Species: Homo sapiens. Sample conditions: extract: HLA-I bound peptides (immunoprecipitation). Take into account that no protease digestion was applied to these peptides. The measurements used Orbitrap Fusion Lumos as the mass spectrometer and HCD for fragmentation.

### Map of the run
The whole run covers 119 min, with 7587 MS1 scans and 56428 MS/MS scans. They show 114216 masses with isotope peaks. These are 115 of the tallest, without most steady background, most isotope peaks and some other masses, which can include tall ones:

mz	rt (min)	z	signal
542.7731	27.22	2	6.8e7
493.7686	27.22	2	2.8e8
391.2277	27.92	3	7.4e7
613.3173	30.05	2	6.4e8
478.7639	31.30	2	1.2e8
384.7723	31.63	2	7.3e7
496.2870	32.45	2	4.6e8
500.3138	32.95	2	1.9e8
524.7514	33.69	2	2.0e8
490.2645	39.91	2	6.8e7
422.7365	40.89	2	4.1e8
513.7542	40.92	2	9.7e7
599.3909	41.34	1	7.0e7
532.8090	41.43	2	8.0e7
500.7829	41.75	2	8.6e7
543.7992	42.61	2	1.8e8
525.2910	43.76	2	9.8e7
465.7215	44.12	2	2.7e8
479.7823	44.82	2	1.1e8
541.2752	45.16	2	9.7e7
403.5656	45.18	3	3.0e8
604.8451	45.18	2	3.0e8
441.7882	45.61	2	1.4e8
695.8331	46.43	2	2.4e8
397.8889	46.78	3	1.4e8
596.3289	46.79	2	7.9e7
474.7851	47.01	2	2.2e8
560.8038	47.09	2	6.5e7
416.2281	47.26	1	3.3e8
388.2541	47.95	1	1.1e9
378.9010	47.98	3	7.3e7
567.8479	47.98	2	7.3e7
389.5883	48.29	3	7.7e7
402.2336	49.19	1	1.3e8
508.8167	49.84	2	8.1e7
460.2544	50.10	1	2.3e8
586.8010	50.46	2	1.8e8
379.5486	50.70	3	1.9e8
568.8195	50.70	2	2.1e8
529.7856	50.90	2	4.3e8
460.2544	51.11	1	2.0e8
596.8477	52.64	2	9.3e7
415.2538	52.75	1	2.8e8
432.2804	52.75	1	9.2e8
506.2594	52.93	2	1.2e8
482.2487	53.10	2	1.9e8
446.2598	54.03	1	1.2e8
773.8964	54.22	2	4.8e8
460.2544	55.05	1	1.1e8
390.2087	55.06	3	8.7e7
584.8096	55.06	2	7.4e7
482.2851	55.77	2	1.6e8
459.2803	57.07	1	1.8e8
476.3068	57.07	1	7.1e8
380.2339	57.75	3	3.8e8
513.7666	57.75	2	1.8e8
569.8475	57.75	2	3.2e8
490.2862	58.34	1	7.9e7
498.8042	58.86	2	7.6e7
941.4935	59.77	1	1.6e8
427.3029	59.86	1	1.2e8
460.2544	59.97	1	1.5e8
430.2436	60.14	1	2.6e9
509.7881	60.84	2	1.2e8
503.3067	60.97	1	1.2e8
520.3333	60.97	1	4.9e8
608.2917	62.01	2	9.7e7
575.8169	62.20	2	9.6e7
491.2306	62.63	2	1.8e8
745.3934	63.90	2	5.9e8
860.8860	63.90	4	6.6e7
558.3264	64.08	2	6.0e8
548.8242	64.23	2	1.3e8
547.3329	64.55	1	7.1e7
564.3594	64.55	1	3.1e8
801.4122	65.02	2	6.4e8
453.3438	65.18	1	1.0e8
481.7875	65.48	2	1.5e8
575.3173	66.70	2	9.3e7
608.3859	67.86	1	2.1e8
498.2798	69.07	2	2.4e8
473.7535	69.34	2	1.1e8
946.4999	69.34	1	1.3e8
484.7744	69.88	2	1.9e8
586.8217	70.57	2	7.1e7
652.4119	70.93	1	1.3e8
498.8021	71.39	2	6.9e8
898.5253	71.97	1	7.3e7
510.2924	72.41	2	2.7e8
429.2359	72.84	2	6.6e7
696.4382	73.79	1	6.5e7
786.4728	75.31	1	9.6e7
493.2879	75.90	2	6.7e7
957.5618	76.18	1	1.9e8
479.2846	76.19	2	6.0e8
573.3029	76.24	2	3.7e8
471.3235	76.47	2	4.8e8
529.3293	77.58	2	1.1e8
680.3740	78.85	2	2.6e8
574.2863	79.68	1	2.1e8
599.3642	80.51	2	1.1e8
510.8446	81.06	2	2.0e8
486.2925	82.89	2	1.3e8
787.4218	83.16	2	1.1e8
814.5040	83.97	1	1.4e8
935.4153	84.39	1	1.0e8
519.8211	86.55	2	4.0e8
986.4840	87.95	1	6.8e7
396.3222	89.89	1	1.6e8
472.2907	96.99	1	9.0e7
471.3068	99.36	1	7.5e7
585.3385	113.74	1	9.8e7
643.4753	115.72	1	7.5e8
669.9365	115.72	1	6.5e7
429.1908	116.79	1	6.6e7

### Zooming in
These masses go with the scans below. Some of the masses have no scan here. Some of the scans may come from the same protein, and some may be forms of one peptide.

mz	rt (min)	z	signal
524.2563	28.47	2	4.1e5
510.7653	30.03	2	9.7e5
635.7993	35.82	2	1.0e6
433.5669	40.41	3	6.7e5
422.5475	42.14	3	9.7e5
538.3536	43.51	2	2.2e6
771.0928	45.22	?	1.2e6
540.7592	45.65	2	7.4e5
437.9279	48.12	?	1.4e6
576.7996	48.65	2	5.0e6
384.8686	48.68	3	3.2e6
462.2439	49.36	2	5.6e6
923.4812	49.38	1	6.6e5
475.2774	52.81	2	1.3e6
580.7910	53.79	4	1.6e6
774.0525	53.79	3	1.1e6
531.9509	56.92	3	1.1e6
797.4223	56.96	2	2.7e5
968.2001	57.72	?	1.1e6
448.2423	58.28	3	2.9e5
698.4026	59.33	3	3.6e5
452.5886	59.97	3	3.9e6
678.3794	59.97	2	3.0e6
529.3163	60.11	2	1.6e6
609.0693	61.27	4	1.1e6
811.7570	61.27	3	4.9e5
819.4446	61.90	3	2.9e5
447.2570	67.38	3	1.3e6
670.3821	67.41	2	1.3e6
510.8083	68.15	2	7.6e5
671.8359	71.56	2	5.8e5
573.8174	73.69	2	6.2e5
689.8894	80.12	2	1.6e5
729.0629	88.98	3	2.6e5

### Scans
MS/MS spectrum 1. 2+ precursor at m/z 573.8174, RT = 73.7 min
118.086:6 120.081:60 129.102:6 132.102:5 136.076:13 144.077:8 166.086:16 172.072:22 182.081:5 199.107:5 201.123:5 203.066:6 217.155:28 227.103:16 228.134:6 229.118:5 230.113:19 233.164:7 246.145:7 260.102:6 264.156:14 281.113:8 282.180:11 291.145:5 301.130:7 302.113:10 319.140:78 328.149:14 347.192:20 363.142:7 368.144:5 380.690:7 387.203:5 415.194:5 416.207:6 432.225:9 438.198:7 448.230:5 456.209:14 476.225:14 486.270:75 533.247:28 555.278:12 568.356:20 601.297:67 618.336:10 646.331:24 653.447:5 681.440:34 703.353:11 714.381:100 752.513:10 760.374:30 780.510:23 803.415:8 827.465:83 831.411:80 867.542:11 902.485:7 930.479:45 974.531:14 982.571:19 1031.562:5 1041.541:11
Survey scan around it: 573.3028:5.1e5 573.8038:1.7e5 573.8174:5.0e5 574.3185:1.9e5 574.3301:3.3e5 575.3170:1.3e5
Peak identities: 118.086 (y1 +V) | 217.155 (y2 +V) | 363.142 (b3 +(-17.03)-QHN) | 476.225 (b4 +L) | 533.247 (b5 +G) | 646.331 (b6 +I) | 703.353 (b7 +G) | 760.374 (b8 +G) | 380.690 (b8++) | 831.411 (b9 +A) | 416.207 (b9++) | 930.479 (b10 +V) | 448.230 (a4) | 618.336 (a6) | 803.415 (a9) | 902.485 (a10) | 228.134 (internal GIG)
Sequence: (-17.03)-QHNLGIGGAVVV
How sure: 0.99

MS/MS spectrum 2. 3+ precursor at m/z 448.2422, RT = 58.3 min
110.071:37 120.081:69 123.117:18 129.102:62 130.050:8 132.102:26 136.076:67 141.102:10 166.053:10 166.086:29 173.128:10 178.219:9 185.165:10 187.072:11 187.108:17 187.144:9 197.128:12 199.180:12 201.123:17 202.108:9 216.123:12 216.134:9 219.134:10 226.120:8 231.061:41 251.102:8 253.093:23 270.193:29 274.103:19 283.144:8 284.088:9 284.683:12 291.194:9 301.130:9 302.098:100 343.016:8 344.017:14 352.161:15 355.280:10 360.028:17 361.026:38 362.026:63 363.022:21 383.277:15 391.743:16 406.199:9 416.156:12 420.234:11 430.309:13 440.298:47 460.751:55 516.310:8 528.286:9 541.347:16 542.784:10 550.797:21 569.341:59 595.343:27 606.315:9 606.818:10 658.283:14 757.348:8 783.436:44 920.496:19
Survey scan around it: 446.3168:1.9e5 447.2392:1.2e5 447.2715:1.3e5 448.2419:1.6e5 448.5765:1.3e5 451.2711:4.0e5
Peak identities: 132.102 (y1 +L) | 270.193 (b2 +RL) | 383.277 (b3 +L) | 440.298 (b4 +G) | 569.341 (b5 +E) | 783.436 (b7 +VD) | 920.496 (b8 +H) | 460.751 (b8++) | 606.315 (b10++ +YQ) | 406.199 (y3-NH3) | 658.283 (y5-NH3) | 757.348 (y6-NH3) | 355.280 (a3) | 541.347 (a5) | 352.161 (internal VDH) | 416.156 (internal DHY) | 110.071 (immonium H) | 136.076 (immonium Y) | 606.818 (b10++ iso1)
Sequence: RLLGEVDHYQL
How sure: 0.99

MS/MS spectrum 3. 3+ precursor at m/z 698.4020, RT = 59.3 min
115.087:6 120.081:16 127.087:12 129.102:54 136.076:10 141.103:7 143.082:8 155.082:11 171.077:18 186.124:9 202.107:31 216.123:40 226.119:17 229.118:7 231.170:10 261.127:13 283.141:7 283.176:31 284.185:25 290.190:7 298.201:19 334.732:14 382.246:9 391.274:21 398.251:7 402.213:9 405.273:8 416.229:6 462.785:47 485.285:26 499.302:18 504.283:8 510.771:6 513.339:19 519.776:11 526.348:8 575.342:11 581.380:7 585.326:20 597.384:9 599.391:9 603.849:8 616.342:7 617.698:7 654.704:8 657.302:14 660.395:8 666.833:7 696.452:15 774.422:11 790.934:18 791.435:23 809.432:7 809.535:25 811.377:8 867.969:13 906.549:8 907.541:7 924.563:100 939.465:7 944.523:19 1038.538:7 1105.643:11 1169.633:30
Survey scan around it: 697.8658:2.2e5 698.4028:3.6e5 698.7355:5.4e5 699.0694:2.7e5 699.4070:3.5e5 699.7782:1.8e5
Peak identities: 231.170 (y2 +VL) | 513.339 (y5 +PGK) | 774.422 (y7 +M(+15.99)N) | 944.523 (y9 +GL) | 1169.633 (y11 +PQ) | 585.326 (y11++) | 398.251 (b3 +RQL) | 526.348 (b4 +K) | 597.384 (b5 +A) | 696.452 (b6 +V) | 809.535 (b7 +L) | 405.273 (b7++) | 924.563 (b8 +D) | 462.785 (b8++) | 575.342 (b10++ +PQ) | 603.849 (b11++ +G) | 660.395 (b12++ +L) | 790.934 (b14++ +M(+15.99)N) | 867.969 (b16++ +PG) | 1105.643 (y11-CH4SO) | 290.190 (b5-H2O++) | 906.549 (b8-H2O) | 907.541 (b8-NH3) | 127.087 (internal PG-CO) | 155.082 (internal PG) | 186.124 (internal GK) | 226.119 (internal PQ) | 229.118 (internal LD) | 261.127 (internal LM(+15.99)) | 283.141 (internal PQG) | 283.176 (internal PGK) | 382.246 (internal PGKV) | 657.302 (internal PQGLM(+15.99)N) | 791.435 (b14++ iso1)
Sequence: RQLKAVLDPQGLM(+15.99)NPGKVL
How sure: 0.99

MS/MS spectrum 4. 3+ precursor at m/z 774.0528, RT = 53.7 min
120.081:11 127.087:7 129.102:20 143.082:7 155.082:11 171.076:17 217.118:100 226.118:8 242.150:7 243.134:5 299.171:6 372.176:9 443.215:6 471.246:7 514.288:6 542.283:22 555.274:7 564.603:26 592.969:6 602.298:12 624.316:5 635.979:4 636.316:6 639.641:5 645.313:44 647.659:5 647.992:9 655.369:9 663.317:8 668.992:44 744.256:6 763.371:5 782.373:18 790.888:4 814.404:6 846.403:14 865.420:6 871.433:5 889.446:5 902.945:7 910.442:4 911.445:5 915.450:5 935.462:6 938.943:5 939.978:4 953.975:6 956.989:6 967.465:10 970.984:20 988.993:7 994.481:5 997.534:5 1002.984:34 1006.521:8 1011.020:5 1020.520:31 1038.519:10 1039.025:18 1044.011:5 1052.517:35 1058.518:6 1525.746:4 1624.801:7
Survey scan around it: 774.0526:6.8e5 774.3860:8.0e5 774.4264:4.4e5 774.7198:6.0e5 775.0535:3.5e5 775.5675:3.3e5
Peak identities: 217.118 (y2 +PT) | 663.317 (b12++) | 782.373 (b14++ +TH) | 846.403 (b15++ +Q) | 902.945 (b16++ +I) | 967.465 (b17++ +E) | 1002.984 (b18++ +A) | 1052.517 (b19++ +V) | 871.433 (b9-CH4SO) | 1044.011 (b19-NH3++) | 542.283 (internal FRTH) | 120.081 (immonium F)
Sequence: KM(+15.99)GFPEAASSFRTHQIEAVPT
How sure: 0.90

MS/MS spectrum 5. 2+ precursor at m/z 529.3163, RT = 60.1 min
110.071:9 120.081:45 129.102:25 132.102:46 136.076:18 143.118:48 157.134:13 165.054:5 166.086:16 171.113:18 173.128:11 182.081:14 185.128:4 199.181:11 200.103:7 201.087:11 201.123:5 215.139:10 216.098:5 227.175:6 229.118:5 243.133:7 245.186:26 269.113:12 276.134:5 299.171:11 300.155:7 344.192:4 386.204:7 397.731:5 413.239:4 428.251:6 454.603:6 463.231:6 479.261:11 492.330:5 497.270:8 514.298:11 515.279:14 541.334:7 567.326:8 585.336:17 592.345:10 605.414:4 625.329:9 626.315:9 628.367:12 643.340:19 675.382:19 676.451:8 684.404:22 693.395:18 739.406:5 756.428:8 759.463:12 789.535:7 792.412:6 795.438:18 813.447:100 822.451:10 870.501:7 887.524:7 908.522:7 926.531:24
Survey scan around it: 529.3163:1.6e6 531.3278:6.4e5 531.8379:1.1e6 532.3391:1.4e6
Peak identities: 132.102 (y1 +L) | 245.186 (y2 +I) | 759.463 (y7) | 887.524 (y8 +Q) | 171.113 (b2 +GL) | 299.171 (b3 +Q) | 386.204 (b4 +S) | 514.298 (b5 +K) | 585.336 (b6 +A) | 684.404 (b7 +V) | 813.447 (b8 +E) | 926.531 (b9 +I) | 227.175 (y2-H2O) | 870.501 (y8-NH3) | 497.270 (b5-NH3) | 567.326 (b6-H2O) | 795.438 (b8-H2O) | 908.522 (b9-H2O) | 143.118 (a2) | 201.123 (internal VE-CO) | 215.139 (internal EI-CO) | 216.098 (internal QS) | 229.118 (internal VE) | 243.133 (internal EI) | 300.155 (internal AVE) | 344.192 (internal QSK) | 413.239 (internal AVEI) | 428.251 (internal KAVE)
Sequence: GLQSKAVEIL
How sure: 0.98

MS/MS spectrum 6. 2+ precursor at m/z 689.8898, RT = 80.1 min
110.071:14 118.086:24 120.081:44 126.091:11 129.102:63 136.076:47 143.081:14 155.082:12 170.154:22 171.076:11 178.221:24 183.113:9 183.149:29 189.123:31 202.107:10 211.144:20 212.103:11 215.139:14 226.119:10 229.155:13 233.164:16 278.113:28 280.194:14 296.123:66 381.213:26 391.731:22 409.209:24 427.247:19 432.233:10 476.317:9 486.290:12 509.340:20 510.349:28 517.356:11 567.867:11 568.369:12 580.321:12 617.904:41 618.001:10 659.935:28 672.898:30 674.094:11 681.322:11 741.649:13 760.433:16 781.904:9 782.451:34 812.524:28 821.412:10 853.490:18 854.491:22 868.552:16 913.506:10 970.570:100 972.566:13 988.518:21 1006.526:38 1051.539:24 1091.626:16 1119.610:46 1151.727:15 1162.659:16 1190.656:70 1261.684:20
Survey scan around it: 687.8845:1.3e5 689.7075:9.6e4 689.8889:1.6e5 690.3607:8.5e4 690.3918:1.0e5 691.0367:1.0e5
Peak identities: 118.086 (y1 +V) | 189.123 (y2 +A) | 760.433 (y8) | 970.570 (y10 +PL) | 296.123 (b3 +(-17.03)-QSP) | 409.209 (b4 +L) | 1006.526 (b10) | 1119.610 (b11 +L) | 1190.656 (b12 +A) | 1261.684 (b13 +A) | 278.113 (b3-H2O) | 988.518 (b10-H2O) | 171.076 (a2) | 381.213 (a4) | 1091.626 (a11) | 1162.659 (a12)
Sequence: (-17.03)-QSPLPLSRGSLAAV
How sure: 0.99

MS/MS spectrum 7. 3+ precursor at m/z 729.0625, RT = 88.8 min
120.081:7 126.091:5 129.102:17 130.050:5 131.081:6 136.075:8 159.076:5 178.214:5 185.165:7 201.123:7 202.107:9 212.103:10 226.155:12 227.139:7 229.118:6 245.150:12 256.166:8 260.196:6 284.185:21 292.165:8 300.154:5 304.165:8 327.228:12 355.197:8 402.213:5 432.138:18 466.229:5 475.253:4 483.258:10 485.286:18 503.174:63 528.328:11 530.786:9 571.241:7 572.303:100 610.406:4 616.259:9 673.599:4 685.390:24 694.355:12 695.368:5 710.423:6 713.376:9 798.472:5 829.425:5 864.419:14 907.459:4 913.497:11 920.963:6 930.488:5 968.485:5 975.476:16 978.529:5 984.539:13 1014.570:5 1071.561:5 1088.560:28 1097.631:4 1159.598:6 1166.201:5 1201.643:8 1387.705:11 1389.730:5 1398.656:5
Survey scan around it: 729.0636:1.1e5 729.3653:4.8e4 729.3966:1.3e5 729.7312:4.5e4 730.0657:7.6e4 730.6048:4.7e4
Peak identities: 475.253 (y4) | 572.303 (y5 +P) | 685.390 (y6 +I) | 798.472 (y7 +L) | 913.497 (y8 +D) | 984.539 (y9 +A) | 1097.631 (y10 +L) | 978.529 (y18++) | 159.076 (b2 +AS) | 975.476 (b10) | 1088.560 (b11 +I) | 1201.643 (b12 +L) | 1387.705 (b14 +AD) | 694.355 (b14++) | 212.103 (b3-H2O) | 131.081 (a2) | 300.154 (internal LAD) | 355.197 (internal PKE) | 483.258 (internal PKEQ)
Sequence: ASASSTNLKDILADLIPKEQA
How sure: 0.99

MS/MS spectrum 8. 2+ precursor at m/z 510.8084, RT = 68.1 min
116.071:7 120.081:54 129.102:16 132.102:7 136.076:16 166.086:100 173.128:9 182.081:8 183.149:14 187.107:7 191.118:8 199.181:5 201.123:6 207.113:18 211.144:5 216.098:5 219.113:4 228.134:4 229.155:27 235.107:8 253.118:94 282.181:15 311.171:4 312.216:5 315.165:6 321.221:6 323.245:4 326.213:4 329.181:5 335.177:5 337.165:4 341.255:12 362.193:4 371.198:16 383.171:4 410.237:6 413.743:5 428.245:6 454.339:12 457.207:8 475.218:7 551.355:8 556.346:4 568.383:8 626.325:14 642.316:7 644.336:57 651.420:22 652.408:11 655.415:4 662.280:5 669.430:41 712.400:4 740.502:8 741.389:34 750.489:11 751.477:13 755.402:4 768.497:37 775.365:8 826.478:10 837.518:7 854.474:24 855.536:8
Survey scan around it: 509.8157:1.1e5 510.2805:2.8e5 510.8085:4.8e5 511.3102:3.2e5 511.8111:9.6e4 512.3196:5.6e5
Peak identities: 166.086 (y1 +F) | 253.118 (y2 +S) | 341.255 (b3 +KLV) | 454.339 (b4 +I) | 568.383 (b5 +N) | 669.430 (b6 +T) | 768.497 (b7 +V) | 855.536 (b8 +S) | 235.107 (y2-H2O) | 323.245 (b3-H2O) | 551.355 (b5-NH3) | 651.420 (b6-H2O) | 652.408 (b6-NH3) | 326.213 (b6-H2O++) | 750.489 (b7-H2O) | 751.477 (b7-NH3) | 837.518 (b8-H2O) | 740.502 (a7) | 173.128 (internal TV-CO) | 187.107 (internal VS) | 201.123 (internal TV) | 216.098 (internal NT) | 228.134 (internal IN) | 311.171 (internal INT-H2O) | 315.165 (internal NTV) | 329.181 (internal INT) | 120.081 (immonium F)
Sequence: KLVINTVSF
How sure: 0.99

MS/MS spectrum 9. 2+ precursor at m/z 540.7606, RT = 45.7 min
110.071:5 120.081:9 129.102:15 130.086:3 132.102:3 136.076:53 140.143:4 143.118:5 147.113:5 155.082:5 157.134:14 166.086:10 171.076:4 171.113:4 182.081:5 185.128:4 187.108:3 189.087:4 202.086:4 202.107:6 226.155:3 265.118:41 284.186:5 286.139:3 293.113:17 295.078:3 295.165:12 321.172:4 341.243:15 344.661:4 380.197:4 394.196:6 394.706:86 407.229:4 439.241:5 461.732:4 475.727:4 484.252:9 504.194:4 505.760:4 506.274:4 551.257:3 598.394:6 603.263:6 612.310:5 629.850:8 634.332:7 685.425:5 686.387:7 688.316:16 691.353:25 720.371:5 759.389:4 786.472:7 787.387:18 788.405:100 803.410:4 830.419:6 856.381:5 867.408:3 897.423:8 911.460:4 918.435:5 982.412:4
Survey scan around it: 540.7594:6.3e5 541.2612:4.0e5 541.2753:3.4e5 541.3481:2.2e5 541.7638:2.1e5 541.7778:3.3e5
Peak identities: 166.086 (y1 +F) | 506.274 (y4 +RPS) | 634.332 (y5 +Q) | 691.353 (y6 +G) | 788.405 (y7 +P) | 394.706 (y7++) | 293.113 (b2 +YE) | 897.423 (b8-H2O) | 265.118 (a2) | 155.082 (internal PG) | 439.241 (internal PGQR) | 120.081 (immonium F) | 136.076 (immonium Y)
Sequence: YEPGQRPSF
How sure: 0.99

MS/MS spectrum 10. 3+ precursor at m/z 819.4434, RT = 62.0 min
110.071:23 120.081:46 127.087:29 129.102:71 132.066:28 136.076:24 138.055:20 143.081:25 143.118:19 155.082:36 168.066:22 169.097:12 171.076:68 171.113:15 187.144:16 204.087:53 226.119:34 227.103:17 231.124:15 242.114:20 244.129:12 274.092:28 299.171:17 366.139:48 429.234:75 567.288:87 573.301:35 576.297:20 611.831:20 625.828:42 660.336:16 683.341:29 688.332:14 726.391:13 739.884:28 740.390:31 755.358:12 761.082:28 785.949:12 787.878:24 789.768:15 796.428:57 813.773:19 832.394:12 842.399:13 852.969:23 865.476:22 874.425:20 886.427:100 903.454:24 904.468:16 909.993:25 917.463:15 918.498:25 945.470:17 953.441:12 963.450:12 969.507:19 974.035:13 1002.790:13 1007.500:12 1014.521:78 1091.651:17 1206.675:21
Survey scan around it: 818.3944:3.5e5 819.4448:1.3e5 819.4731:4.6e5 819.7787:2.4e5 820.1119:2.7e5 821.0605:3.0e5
Peak identities: 865.476 (y8) | 1091.651 (y10 +LL) | 1206.675 (y11 +D) | 785.949 (y14++ +KHV) | 573.301 (b5) | 886.427 (b8 +PTD) | 1014.521 (b9 +K) | 576.297 (b10++ +H) | 625.828 (b11++ +V) | 683.341 (b12++ +D) | 739.884 (b13++ +L) | 796.428 (b14++ +L) | 852.969 (b15++ +I) | 909.993 (b16++ +N) | 974.035 (b17++ +K) | 567.288 (b10-H2O++) | 813.773 (parent-NH3+++) | 110.071 (immonium H) | 136.076 (immonium Y) | 740.390 (b13++ iso1)
Sequence: SDRTIPTDKHVDLLINKYGLSA
How sure: 0.99

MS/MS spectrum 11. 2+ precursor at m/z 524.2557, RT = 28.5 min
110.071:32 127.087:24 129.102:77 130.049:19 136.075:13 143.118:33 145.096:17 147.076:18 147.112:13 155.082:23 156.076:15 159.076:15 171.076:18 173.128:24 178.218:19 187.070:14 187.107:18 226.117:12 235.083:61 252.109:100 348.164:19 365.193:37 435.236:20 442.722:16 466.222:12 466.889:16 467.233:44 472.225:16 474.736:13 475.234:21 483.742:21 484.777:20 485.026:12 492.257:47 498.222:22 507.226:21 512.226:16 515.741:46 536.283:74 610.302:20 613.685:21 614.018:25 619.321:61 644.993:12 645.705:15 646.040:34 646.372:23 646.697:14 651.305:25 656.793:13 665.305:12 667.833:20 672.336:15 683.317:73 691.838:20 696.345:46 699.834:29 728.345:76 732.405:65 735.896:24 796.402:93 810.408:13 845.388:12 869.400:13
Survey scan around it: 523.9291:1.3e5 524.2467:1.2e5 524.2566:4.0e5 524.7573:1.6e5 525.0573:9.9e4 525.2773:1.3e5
Peak identities: 536.283 (y4) | 683.317 (y5 +M(+15.99)) | 796.402 (y6 +L) | 467.233 (y7++ +H) | 252.109 (b2 +NH) | 365.193 (b3 +L) | 512.226 (b4 +M(+15.99)) | 619.321 (y5-CH4SO) | 665.305 (y5-H2O) | 732.405 (y6-CH4SO) | 435.236 (y7-CH4SO++) | 235.083 (b2-NH3) | 348.164 (b3-NH3) | 492.257 (parent-CH4SO++) | 515.741 (parent-NH3++) | 110.071 (immonium H) | 136.075 (immonium Y)
Sequence: NHLM(+15.99)PTRY
How sure: 0.98

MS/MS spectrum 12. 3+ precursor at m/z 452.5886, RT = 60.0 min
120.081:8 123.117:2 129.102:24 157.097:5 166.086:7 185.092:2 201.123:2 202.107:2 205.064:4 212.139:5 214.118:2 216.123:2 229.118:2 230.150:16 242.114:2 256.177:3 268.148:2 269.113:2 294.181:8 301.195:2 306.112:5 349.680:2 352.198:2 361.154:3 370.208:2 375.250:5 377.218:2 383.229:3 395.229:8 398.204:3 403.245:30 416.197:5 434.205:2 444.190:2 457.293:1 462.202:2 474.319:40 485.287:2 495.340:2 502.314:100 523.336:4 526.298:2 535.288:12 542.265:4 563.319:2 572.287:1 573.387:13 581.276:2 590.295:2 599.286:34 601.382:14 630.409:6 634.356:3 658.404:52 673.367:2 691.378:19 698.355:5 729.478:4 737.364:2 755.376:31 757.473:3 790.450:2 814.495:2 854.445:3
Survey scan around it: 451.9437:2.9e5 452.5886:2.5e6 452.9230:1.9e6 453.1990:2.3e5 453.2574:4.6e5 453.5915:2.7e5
Peak identities: 166.086 (y1 +F) | 294.181 (y2 +K) | 395.229 (y3 +T) | 542.265 (y4 +M(+15.99)) | 599.286 (y5 +G) | 698.355 (y6 +V) | 349.680 (y6++) | 755.376 (y7 +G) | 854.445 (y8 +V) | 256.177 (b2 +RV) | 403.245 (b3 +F) | 502.314 (b4 +V) | 601.382 (b5 +V) | 301.195 (b5++) | 658.404 (b6 +G) | 757.473 (b7 +V) | 814.495 (b8 +G) | 377.218 (y3-H2O) | 535.288 (y5-CH4SO) | 581.276 (y5-H2O) | 634.356 (y6-CH4SO) | 691.378 (y7-CH4SO) | 737.364 (y7-H2O) | 790.450 (y8-CH4SO) | 120.081 (b2-NH3++) | 485.287 (b4-NH3) | 375.250 (a3) | 474.319 (a4) | 573.387 (a5) | 630.409 (a6) | 729.478 (a7) | 129.102 (internal VG-CO) | 157.097 (internal VG) | 205.064 (internal GM(+15.99)) | 212.139 (internal TK-H2O) | 214.118 (internal GVG) | 230.150 (internal TK) | 306.112 (internal GM(+15.99)T) | 361.154 (internal GVGM(+15.99)) | 434.205 (internal GM(+15.99)TK)
Sequence: RVFVVGVGM(+15.99)TKF
How sure: 0.99

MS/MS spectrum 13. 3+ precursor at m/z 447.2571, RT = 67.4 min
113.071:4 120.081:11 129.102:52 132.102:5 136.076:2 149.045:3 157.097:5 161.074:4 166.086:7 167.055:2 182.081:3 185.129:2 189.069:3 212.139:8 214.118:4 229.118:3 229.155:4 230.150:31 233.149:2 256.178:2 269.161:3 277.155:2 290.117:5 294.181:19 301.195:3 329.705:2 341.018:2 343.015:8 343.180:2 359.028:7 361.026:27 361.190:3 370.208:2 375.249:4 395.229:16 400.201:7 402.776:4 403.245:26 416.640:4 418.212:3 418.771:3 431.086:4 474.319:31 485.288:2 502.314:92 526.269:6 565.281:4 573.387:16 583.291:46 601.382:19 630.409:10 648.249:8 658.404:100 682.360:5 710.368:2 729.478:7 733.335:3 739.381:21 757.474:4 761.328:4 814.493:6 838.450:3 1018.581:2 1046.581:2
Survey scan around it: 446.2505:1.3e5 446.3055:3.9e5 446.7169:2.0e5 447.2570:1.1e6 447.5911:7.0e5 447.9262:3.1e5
Against scan 12, the neutral mass is about 15.99 Da lighter. Shared peaks include that scan's b5, b5++, b6, b7, b8, y1, y2 and y3. Shifted by that mass: that scan's y4 to 526.269, y5 to 583.291, y6 to 682.360, y7 to 739.381, y8 to 838.450.
Peak identities: 166.086 (y1 +F) | 294.181 (y2 +K) | 395.229 (y3 +T) | 526.269 (y4 +M) | 583.291 (y5 +G) | 682.360 (y6 +V) | 739.381 (y7 +G) | 838.450 (y8 +V) | 256.178 (b2 +RV) | 403.245 (b3 +F) | 502.314 (b4 +V) | 601.382 (b5 +V) | 301.195 (b5++) | 658.404 (b6 +G) | 329.705 (b6++) | 757.474 (b7 +V) | 814.493 (b8 +G) | 1046.581 (b10 +MT) | 277.155 (y2-NH3) | 565.281 (y5-H2O) | 361.190 (y7-H2O++) | 120.081 (b2-NH3++) | 485.288 (b4-NH3) | 375.249 (a3) | 474.319 (a4) | 573.387 (a5) | 630.409 (a6) | 729.478 (a7) | 1018.581 (a10) | 129.102 (internal VG-CO) | 157.097 (internal VG) | 161.074 (internal GM-CO) | 189.069 (internal GM) | 212.139 (internal TK-H2O) | 214.118 (internal GVG) | 230.150 (internal TK) | 290.117 (internal GMT) | 418.212 (internal GMTK)
Sequence: RVFVVGVGMTKF
How sure: 0.99

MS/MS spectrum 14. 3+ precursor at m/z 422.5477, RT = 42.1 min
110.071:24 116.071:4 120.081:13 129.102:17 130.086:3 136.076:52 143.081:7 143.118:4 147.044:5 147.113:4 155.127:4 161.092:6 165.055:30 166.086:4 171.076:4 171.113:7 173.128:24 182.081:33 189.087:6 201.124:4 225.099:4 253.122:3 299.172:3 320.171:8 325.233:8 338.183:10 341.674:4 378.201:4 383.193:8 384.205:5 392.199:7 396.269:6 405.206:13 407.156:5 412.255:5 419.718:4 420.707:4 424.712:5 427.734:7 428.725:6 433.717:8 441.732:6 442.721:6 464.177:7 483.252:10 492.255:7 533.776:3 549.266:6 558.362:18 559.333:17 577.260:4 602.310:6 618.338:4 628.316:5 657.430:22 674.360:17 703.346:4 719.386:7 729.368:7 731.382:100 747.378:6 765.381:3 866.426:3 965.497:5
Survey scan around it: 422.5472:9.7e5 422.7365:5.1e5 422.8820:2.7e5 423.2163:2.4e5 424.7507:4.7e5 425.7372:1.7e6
Peak identities: 182.081 (y1 +Y) | 201.124 (b2 +SL) | 338.183 (b3 +H) | 441.732 (b8++) | 492.255 (b9++ +T) | 320.171 (b3-H2O) | 965.497 (b9-H2O) | 483.252 (b9-H2O++) | 533.776 (b10-H2O++) | 173.128 (a2) | 110.071 (immonium H) | 120.081 (immonium F) | 136.076 (immonium Y)
Sequence: SLHSGRPFTTY
How sure: 0.99

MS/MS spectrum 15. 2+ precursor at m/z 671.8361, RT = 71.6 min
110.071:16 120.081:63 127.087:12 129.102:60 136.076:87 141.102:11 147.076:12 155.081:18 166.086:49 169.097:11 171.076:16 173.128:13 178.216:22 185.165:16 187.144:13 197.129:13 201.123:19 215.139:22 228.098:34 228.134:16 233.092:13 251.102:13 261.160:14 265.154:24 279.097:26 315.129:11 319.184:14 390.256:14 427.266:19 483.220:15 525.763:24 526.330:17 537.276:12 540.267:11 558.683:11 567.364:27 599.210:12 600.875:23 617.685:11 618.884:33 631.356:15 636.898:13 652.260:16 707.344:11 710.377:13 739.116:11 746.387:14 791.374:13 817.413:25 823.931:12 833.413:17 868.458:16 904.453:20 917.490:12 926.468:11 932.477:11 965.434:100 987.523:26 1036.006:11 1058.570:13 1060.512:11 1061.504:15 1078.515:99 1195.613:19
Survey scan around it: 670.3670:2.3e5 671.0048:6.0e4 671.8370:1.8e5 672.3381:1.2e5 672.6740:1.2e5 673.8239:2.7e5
Peak identities: 166.086 (y1 +F) | 265.154 (y2 +V) | 652.260 (b7) | 965.434 (b10 +KAN) | 483.220 (b10++) | 1078.515 (b11 +L) | 228.098 (b3-H2O) | 315.129 (b4-H2O) | 1060.512 (b11-H2O) | 147.076 (a2) | 427.266 (internal KANL) | 120.081 (immonium F)
Sequence: SSASDGFKANLVF
How sure: 0.90

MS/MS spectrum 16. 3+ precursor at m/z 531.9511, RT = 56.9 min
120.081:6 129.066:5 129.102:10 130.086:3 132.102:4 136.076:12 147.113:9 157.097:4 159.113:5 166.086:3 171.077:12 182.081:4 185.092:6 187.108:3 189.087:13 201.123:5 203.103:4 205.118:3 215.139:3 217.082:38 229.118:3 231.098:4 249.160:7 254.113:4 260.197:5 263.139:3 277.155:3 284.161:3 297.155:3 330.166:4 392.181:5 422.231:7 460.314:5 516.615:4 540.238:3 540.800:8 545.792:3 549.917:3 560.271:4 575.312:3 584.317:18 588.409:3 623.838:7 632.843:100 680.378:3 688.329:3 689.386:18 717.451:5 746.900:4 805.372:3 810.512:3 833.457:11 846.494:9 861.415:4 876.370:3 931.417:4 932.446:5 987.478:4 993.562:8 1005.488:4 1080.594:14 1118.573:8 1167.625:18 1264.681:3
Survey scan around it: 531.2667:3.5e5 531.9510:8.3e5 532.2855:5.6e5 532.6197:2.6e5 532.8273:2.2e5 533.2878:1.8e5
Peak identities: 147.113 (y1 +K) | 260.197 (y2 +I) | 460.314 (y4 +SI) | 588.409 (y5 +K) | 717.451 (y6 +E) | 846.494 (y7 +E) | 993.562 (y8 +F) | 1080.594 (y9 +S) | 540.800 (y9++) | 1167.625 (y10 +S) | 584.317 (y10++) | 1264.681 (y11 +P) | 632.843 (y11++) | 422.231 (y11+++) | 689.386 (y12++ +L) | 746.900 (y13++ +D) | 217.082 (b2 +TD) | 330.166 (b3 +L) | 129.102 (y1-H2O) | 130.086 (y1-NH3) | 575.312 (y10-H2O++) | 623.838 (y11-H2O++) | 680.378 (y12-H2O++) | 189.087 (a2) | 157.097 (internal PS-CO) | 185.092 (internal PS) | 201.123 (internal SI) | 229.118 (internal DL) | 120.081 (immonium F)
Sequence: TDLPSSFEEKSIIK
How sure: 0.99

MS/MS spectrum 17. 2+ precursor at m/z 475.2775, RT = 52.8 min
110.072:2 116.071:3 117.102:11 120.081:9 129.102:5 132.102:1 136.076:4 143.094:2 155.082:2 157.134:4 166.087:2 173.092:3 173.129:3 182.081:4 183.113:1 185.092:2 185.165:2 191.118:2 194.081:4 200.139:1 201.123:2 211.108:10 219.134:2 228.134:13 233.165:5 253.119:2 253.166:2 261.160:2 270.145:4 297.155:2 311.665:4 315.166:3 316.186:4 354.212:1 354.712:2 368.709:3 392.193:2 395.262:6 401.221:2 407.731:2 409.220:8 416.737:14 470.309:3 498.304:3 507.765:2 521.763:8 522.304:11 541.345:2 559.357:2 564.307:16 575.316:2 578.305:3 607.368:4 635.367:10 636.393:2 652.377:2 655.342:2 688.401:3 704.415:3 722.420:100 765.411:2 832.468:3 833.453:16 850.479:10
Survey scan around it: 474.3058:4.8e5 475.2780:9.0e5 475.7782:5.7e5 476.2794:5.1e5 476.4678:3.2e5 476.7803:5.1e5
Peak identities: 182.081 (y1 +Y) | 253.119 (y2 +A) | 409.220 (y3 +R) | 522.304 (y4 +I) | 722.420 (y6 +SL) | 850.479 (y7 +Q) | 228.134 (b2 +VQ) | 315.166 (b3 +S) | 392.193 (y3-NH3) | 704.415 (y6-H2O) | 832.468 (y7-H2O) | 833.453 (y7-NH3) | 416.737 (y7-H2O++) | 211.108 (b2-NH3) | 297.155 (b3-H2O) | 200.139 (a2) | 173.129 (internal SL-CO) | 183.113 (internal SL-H2O) | 201.123 (internal SL) | 470.309 (internal SLIR) | 136.076 (immonium Y)
Sequence: VQSLIRAY
How sure: 0.99

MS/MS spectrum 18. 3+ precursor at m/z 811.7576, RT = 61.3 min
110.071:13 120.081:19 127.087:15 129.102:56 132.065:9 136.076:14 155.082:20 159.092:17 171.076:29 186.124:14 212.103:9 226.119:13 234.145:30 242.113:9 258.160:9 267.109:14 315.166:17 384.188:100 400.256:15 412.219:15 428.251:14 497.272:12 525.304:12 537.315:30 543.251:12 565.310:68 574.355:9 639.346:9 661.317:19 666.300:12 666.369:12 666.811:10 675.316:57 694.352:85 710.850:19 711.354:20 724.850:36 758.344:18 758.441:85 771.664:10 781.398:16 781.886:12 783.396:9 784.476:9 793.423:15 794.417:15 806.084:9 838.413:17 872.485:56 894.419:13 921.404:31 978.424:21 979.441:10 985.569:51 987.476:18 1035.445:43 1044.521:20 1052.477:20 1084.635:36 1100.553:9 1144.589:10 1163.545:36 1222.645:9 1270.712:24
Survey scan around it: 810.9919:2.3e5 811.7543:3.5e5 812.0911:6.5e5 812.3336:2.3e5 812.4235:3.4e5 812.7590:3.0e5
Peak identities: 234.145 (y2 +SK) | 574.355 (y6) | 758.441 (y8 +PS) | 872.485 (y9 +N) | 985.569 (y10 +I) | 1084.635 (y11 +V) | 1270.712 (y12 +W) | 543.251 (b5) | 758.344 (b7 +NT) | 921.404 (b8 +Y) | 978.424 (b9 +G) | 1035.445 (b10 +G) | 1163.545 (b11 +K) | 675.316 (b12++ +W) | 724.850 (b13++ +V) | 781.398 (b14++ +I) | 838.413 (b15++ +N) | 987.476 (b19++) | 1100.553 (b21++ +LI) | 129.102 (y1-H2O) | 806.084 (parent-NH3+++) | 186.124 (internal GK) | 212.103 (internal NP) | 242.113 (internal PSG) | 315.166 (internal SGGL) | 412.219 (internal INPS) | 525.304 (internal PSGGLI) | 136.076 (immonium Y) | 159.092 (immonium W)
Sequence: VDRGDNTYGGKWVINPSGGLISK
How sure: 0.99

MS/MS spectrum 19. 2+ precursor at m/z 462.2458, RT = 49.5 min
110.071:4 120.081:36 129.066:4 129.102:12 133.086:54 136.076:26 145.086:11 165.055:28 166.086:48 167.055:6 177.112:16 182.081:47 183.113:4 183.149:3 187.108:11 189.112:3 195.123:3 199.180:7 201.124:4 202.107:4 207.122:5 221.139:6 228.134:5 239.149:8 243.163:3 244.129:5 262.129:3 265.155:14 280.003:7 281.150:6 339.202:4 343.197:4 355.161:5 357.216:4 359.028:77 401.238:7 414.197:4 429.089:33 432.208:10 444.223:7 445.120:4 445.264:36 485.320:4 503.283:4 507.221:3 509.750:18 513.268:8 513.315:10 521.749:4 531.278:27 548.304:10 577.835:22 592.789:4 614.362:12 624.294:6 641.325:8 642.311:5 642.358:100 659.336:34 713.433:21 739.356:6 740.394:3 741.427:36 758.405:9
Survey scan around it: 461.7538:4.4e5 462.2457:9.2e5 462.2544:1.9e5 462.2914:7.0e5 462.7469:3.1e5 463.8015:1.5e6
Peak identities: 166.086 (y1 +F) | 265.155 (y2 +V) | 244.129 (b2 +KD) | 432.208 (b4 +ST) | 531.278 (b5 +V) | 659.336 (b6 +Q) | 758.405 (b7 +V) | 414.197 (b4-H2O) | 513.268 (b5-H2O) | 641.325 (b6-H2O) | 642.311 (b6-NH3) | 740.394 (b7-H2O) | 503.283 (a5) | 120.081 (immonium F)
Sequence: KDSTVQVF
How sure: 0.99

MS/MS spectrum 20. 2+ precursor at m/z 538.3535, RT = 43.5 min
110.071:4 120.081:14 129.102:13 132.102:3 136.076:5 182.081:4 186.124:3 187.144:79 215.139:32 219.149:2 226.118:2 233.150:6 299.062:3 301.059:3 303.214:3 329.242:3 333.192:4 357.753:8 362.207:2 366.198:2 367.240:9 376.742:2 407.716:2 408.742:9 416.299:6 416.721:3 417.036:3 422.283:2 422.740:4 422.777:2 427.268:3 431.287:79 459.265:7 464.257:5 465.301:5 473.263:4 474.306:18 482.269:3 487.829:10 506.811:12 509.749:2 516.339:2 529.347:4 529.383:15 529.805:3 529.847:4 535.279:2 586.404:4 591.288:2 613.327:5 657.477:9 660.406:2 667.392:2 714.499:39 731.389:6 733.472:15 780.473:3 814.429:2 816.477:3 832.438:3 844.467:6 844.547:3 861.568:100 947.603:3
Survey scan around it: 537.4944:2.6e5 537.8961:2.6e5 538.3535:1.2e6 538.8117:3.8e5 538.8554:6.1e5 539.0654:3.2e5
Peak identities: 303.214 (y2 +RK) | 416.299 (y3 +I) | 529.383 (y4 +I) | 657.477 (y5 +K) | 329.242 (y5++) | 714.499 (y6 +G) | 357.753 (y6++) | 861.568 (y7 +F) | 431.287 (y7++) | 487.829 (y8++ +I) | 215.139 (b2 +TI) | 362.207 (b3 +F) | 660.406 (b6 +GKI) | 465.301 (b8++ +IR) | 129.102 (y1-H2O) | 844.547 (y7-NH3) | 422.777 (y7-NH3++) | 187.144 (a2) | 529.347 (parent-H2O++) | 186.124 (internal GK) | 333.192 (internal FGK) | 120.081 (immonium F) | 529.847 (parent-H2O++ iso1)
Sequence: TIFGKIIRK
How sure: 0.99

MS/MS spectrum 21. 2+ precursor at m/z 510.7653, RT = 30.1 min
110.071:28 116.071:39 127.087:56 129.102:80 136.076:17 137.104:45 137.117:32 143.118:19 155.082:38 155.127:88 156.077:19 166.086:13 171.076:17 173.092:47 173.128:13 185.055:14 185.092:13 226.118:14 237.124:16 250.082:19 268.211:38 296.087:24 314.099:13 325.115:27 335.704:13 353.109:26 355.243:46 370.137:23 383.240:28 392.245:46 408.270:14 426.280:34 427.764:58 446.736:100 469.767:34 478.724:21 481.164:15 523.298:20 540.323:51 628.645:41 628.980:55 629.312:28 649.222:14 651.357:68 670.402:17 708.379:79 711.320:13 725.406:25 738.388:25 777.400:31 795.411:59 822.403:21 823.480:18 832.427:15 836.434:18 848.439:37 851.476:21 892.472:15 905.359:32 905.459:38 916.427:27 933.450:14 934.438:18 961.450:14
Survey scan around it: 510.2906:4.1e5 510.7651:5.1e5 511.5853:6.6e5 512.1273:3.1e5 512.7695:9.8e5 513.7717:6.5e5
Peak identities: no ion series assigned
Sequence: no peptide assigned

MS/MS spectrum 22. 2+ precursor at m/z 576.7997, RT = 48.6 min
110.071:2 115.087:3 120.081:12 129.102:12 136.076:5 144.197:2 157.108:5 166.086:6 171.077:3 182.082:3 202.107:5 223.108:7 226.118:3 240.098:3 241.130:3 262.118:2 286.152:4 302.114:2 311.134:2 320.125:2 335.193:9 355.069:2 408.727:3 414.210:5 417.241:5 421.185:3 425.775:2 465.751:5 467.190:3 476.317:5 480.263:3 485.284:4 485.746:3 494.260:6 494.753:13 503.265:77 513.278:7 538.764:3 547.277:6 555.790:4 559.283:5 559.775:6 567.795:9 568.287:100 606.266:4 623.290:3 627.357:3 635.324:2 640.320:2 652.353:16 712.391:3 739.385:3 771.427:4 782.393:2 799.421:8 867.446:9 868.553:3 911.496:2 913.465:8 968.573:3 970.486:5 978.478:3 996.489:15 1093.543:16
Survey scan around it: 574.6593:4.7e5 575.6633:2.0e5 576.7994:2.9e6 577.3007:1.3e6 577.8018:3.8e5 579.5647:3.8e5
Peak identities: 166.086 (y1 +F) | 223.108 (y2 +G) | 640.320 (y5 +RFN) | 739.385 (y6 +V) | 867.446 (y7 +Q) | 996.489 (y8 +E) | 286.152 (b2 +RE) | 414.210 (b3 +Q) | 513.278 (b4 +V) | 335.193 (b5++ +R) | 408.727 (b6++ +F) | 465.751 (b7++ +N) | 494.260 (b8++ +G) | 320.125 (y3-NH3) | 467.190 (y4-NH3) | 623.290 (y5-NH3) | 978.478 (y8-H2O) | 652.353 (b5-NH3) | 799.421 (b6-NH3) | 913.465 (b7-NH3) | 970.486 (b8-NH3) | 485.746 (b8-NH3++) | 485.284 (a4) | 567.795 (parent-H2O++) | 568.287 (parent-NH3++) | 262.118 (internal FN) | 120.081 (immonium F)
Sequence: REQVRFNGF
How sure: 0.99

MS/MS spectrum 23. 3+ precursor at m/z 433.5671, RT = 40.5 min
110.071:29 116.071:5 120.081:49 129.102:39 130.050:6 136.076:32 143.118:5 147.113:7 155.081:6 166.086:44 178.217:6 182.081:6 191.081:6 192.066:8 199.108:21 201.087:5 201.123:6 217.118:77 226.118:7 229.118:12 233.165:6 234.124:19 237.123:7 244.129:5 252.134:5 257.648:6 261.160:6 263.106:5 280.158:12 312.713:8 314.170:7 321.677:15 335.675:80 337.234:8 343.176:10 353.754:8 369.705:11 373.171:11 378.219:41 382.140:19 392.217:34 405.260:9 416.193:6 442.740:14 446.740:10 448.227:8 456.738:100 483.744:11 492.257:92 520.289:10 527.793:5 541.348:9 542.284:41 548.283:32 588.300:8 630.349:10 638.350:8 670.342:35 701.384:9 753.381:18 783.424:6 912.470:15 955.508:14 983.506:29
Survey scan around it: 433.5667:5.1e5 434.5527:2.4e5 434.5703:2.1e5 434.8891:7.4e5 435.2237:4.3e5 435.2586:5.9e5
Compared with scan 4, this peptide measures about 1021.46 Da lighter. The peaks in common include scan 4's y2. Moved by the same mass, divided by the ion's charge: scan 4's b15++ to 335.675 (b5++ here), b16++ to 392.217 (b6++ here), b17++ to 456.738 (b7++ here), b18++ to 492.257 (b8++ here).
Peak identities: 217.118 (y2 +PT) | 542.284 (b4) | 670.342 (b5 +Q) | 335.675 (b5++) | 783.424 (b6 +I) | 392.217 (b6++) | 912.470 (b7 +E) | 456.738 (b7++) | 983.506 (b8 +A) | 492.257 (b8++) | 199.108 (y2-H2O) | 448.227 (b7-NH3++) | 483.744 (b8-NH3++) | 955.508 (a8) | 201.087 (internal EA) | 314.170 (internal IEA) | 110.071 (immonium H) | 120.081 (immonium F)
Sequence: FRTHQIEAVPT
How sure: 0.99

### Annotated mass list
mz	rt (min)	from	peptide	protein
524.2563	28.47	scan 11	NHLM(+15.99)PTRY	RPL27
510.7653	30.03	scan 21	unassigned	-
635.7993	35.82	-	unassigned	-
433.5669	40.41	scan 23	FRTHQIEAVPT	SCP2
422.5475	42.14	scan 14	SLHSGRPFTTY	FCN3
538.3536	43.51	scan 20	TIFGKIIRK	HINT1
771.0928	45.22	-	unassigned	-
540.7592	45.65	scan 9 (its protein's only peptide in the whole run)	YEPGQRPSF	FES (rests on one peptide)
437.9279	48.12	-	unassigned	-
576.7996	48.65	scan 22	REQVRFNGF	MBTPS2
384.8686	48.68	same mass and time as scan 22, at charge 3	REQVRFNGF	MBTPS2
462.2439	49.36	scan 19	KDSTVQVF	EDEM1
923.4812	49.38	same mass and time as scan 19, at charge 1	KDSTVQVF	EDEM1
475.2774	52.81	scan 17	VQSLIRAY	OGDH (or a close relative)
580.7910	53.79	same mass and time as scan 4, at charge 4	KM(+15.99)GFPEAASSFRTHQIEAVPT	SCP2
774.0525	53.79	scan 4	KM(+15.99)GFPEAASSFRTHQIEAVPT	SCP2
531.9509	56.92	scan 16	TDLPSSFEEKSIIK	SCP2
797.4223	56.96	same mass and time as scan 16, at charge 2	TDLPSSFEEKSIIK	SCP2
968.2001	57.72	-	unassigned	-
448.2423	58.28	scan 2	RLLGEVDHYQL	FCN3
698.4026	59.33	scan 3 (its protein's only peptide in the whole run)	RQLKAVLDPQGLM(+15.99)NPGKVL	LDHD (rests on one peptide)
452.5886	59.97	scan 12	RVFVVGVGM(+15.99)TKF	SCP2
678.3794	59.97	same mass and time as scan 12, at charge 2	RVFVVGVGM(+15.99)TKF	SCP2
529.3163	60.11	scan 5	GLQSKAVEIL	SCP2
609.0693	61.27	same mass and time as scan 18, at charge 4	VDRGDNTYGGKWVINPSGGLISK	SCP2
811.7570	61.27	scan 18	VDRGDNTYGGKWVINPSGGLISK	SCP2
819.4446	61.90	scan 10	SDRTIPTDKHVDLLINKYGLSA	SCP2
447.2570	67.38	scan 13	RVFVVGVGMTKF	SCP2
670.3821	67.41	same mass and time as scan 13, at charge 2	RVFVVGVGMTKF	SCP2
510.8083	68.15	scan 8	KLVINTVSF	EDEM1
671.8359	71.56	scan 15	SSASDGFKANLVF	SCP2
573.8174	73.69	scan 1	(-17.03)-QHNLGIGGAVVV	SCP2
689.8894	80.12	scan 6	(-17.03)-QSPLPLSRGSLAAV	OGDH
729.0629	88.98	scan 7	ASASSTNLKDILADLIPKEQA	CS

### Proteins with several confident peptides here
- Scans 1, 4, 5, 10, 12, 13, 15, 16, 18 and 23: 9 peptides of Sterol carrier protein 2 (SCP2, P22307). These scans cover residues 13-24, 134-155, 246-255, 261-274, 331-353, 389-400 and 404-437 of its 547 residues.
- Scans 2 and 14: 2 peptides of Ficolin-3 (FCN3, O75636). These scans cover residues 199-209 and 224-234 of its 299 residues.
- Scans 6 and 17: 2 peptides of 2-oxoglutarate dehydrogenase complex component E1 (OGDH, Q02218). These scans cover residues 94-107 and 130-137 of its 1023 residues. 1 of the peptides could also come from a close relative.
- Scans 8 and 19: 2 peptides of ER degradation-enhancing alpha-mannosidase-like protein 1 (EDEM1, Q92611). These scans cover residues 207-215 and 217-224 of its 657 residues.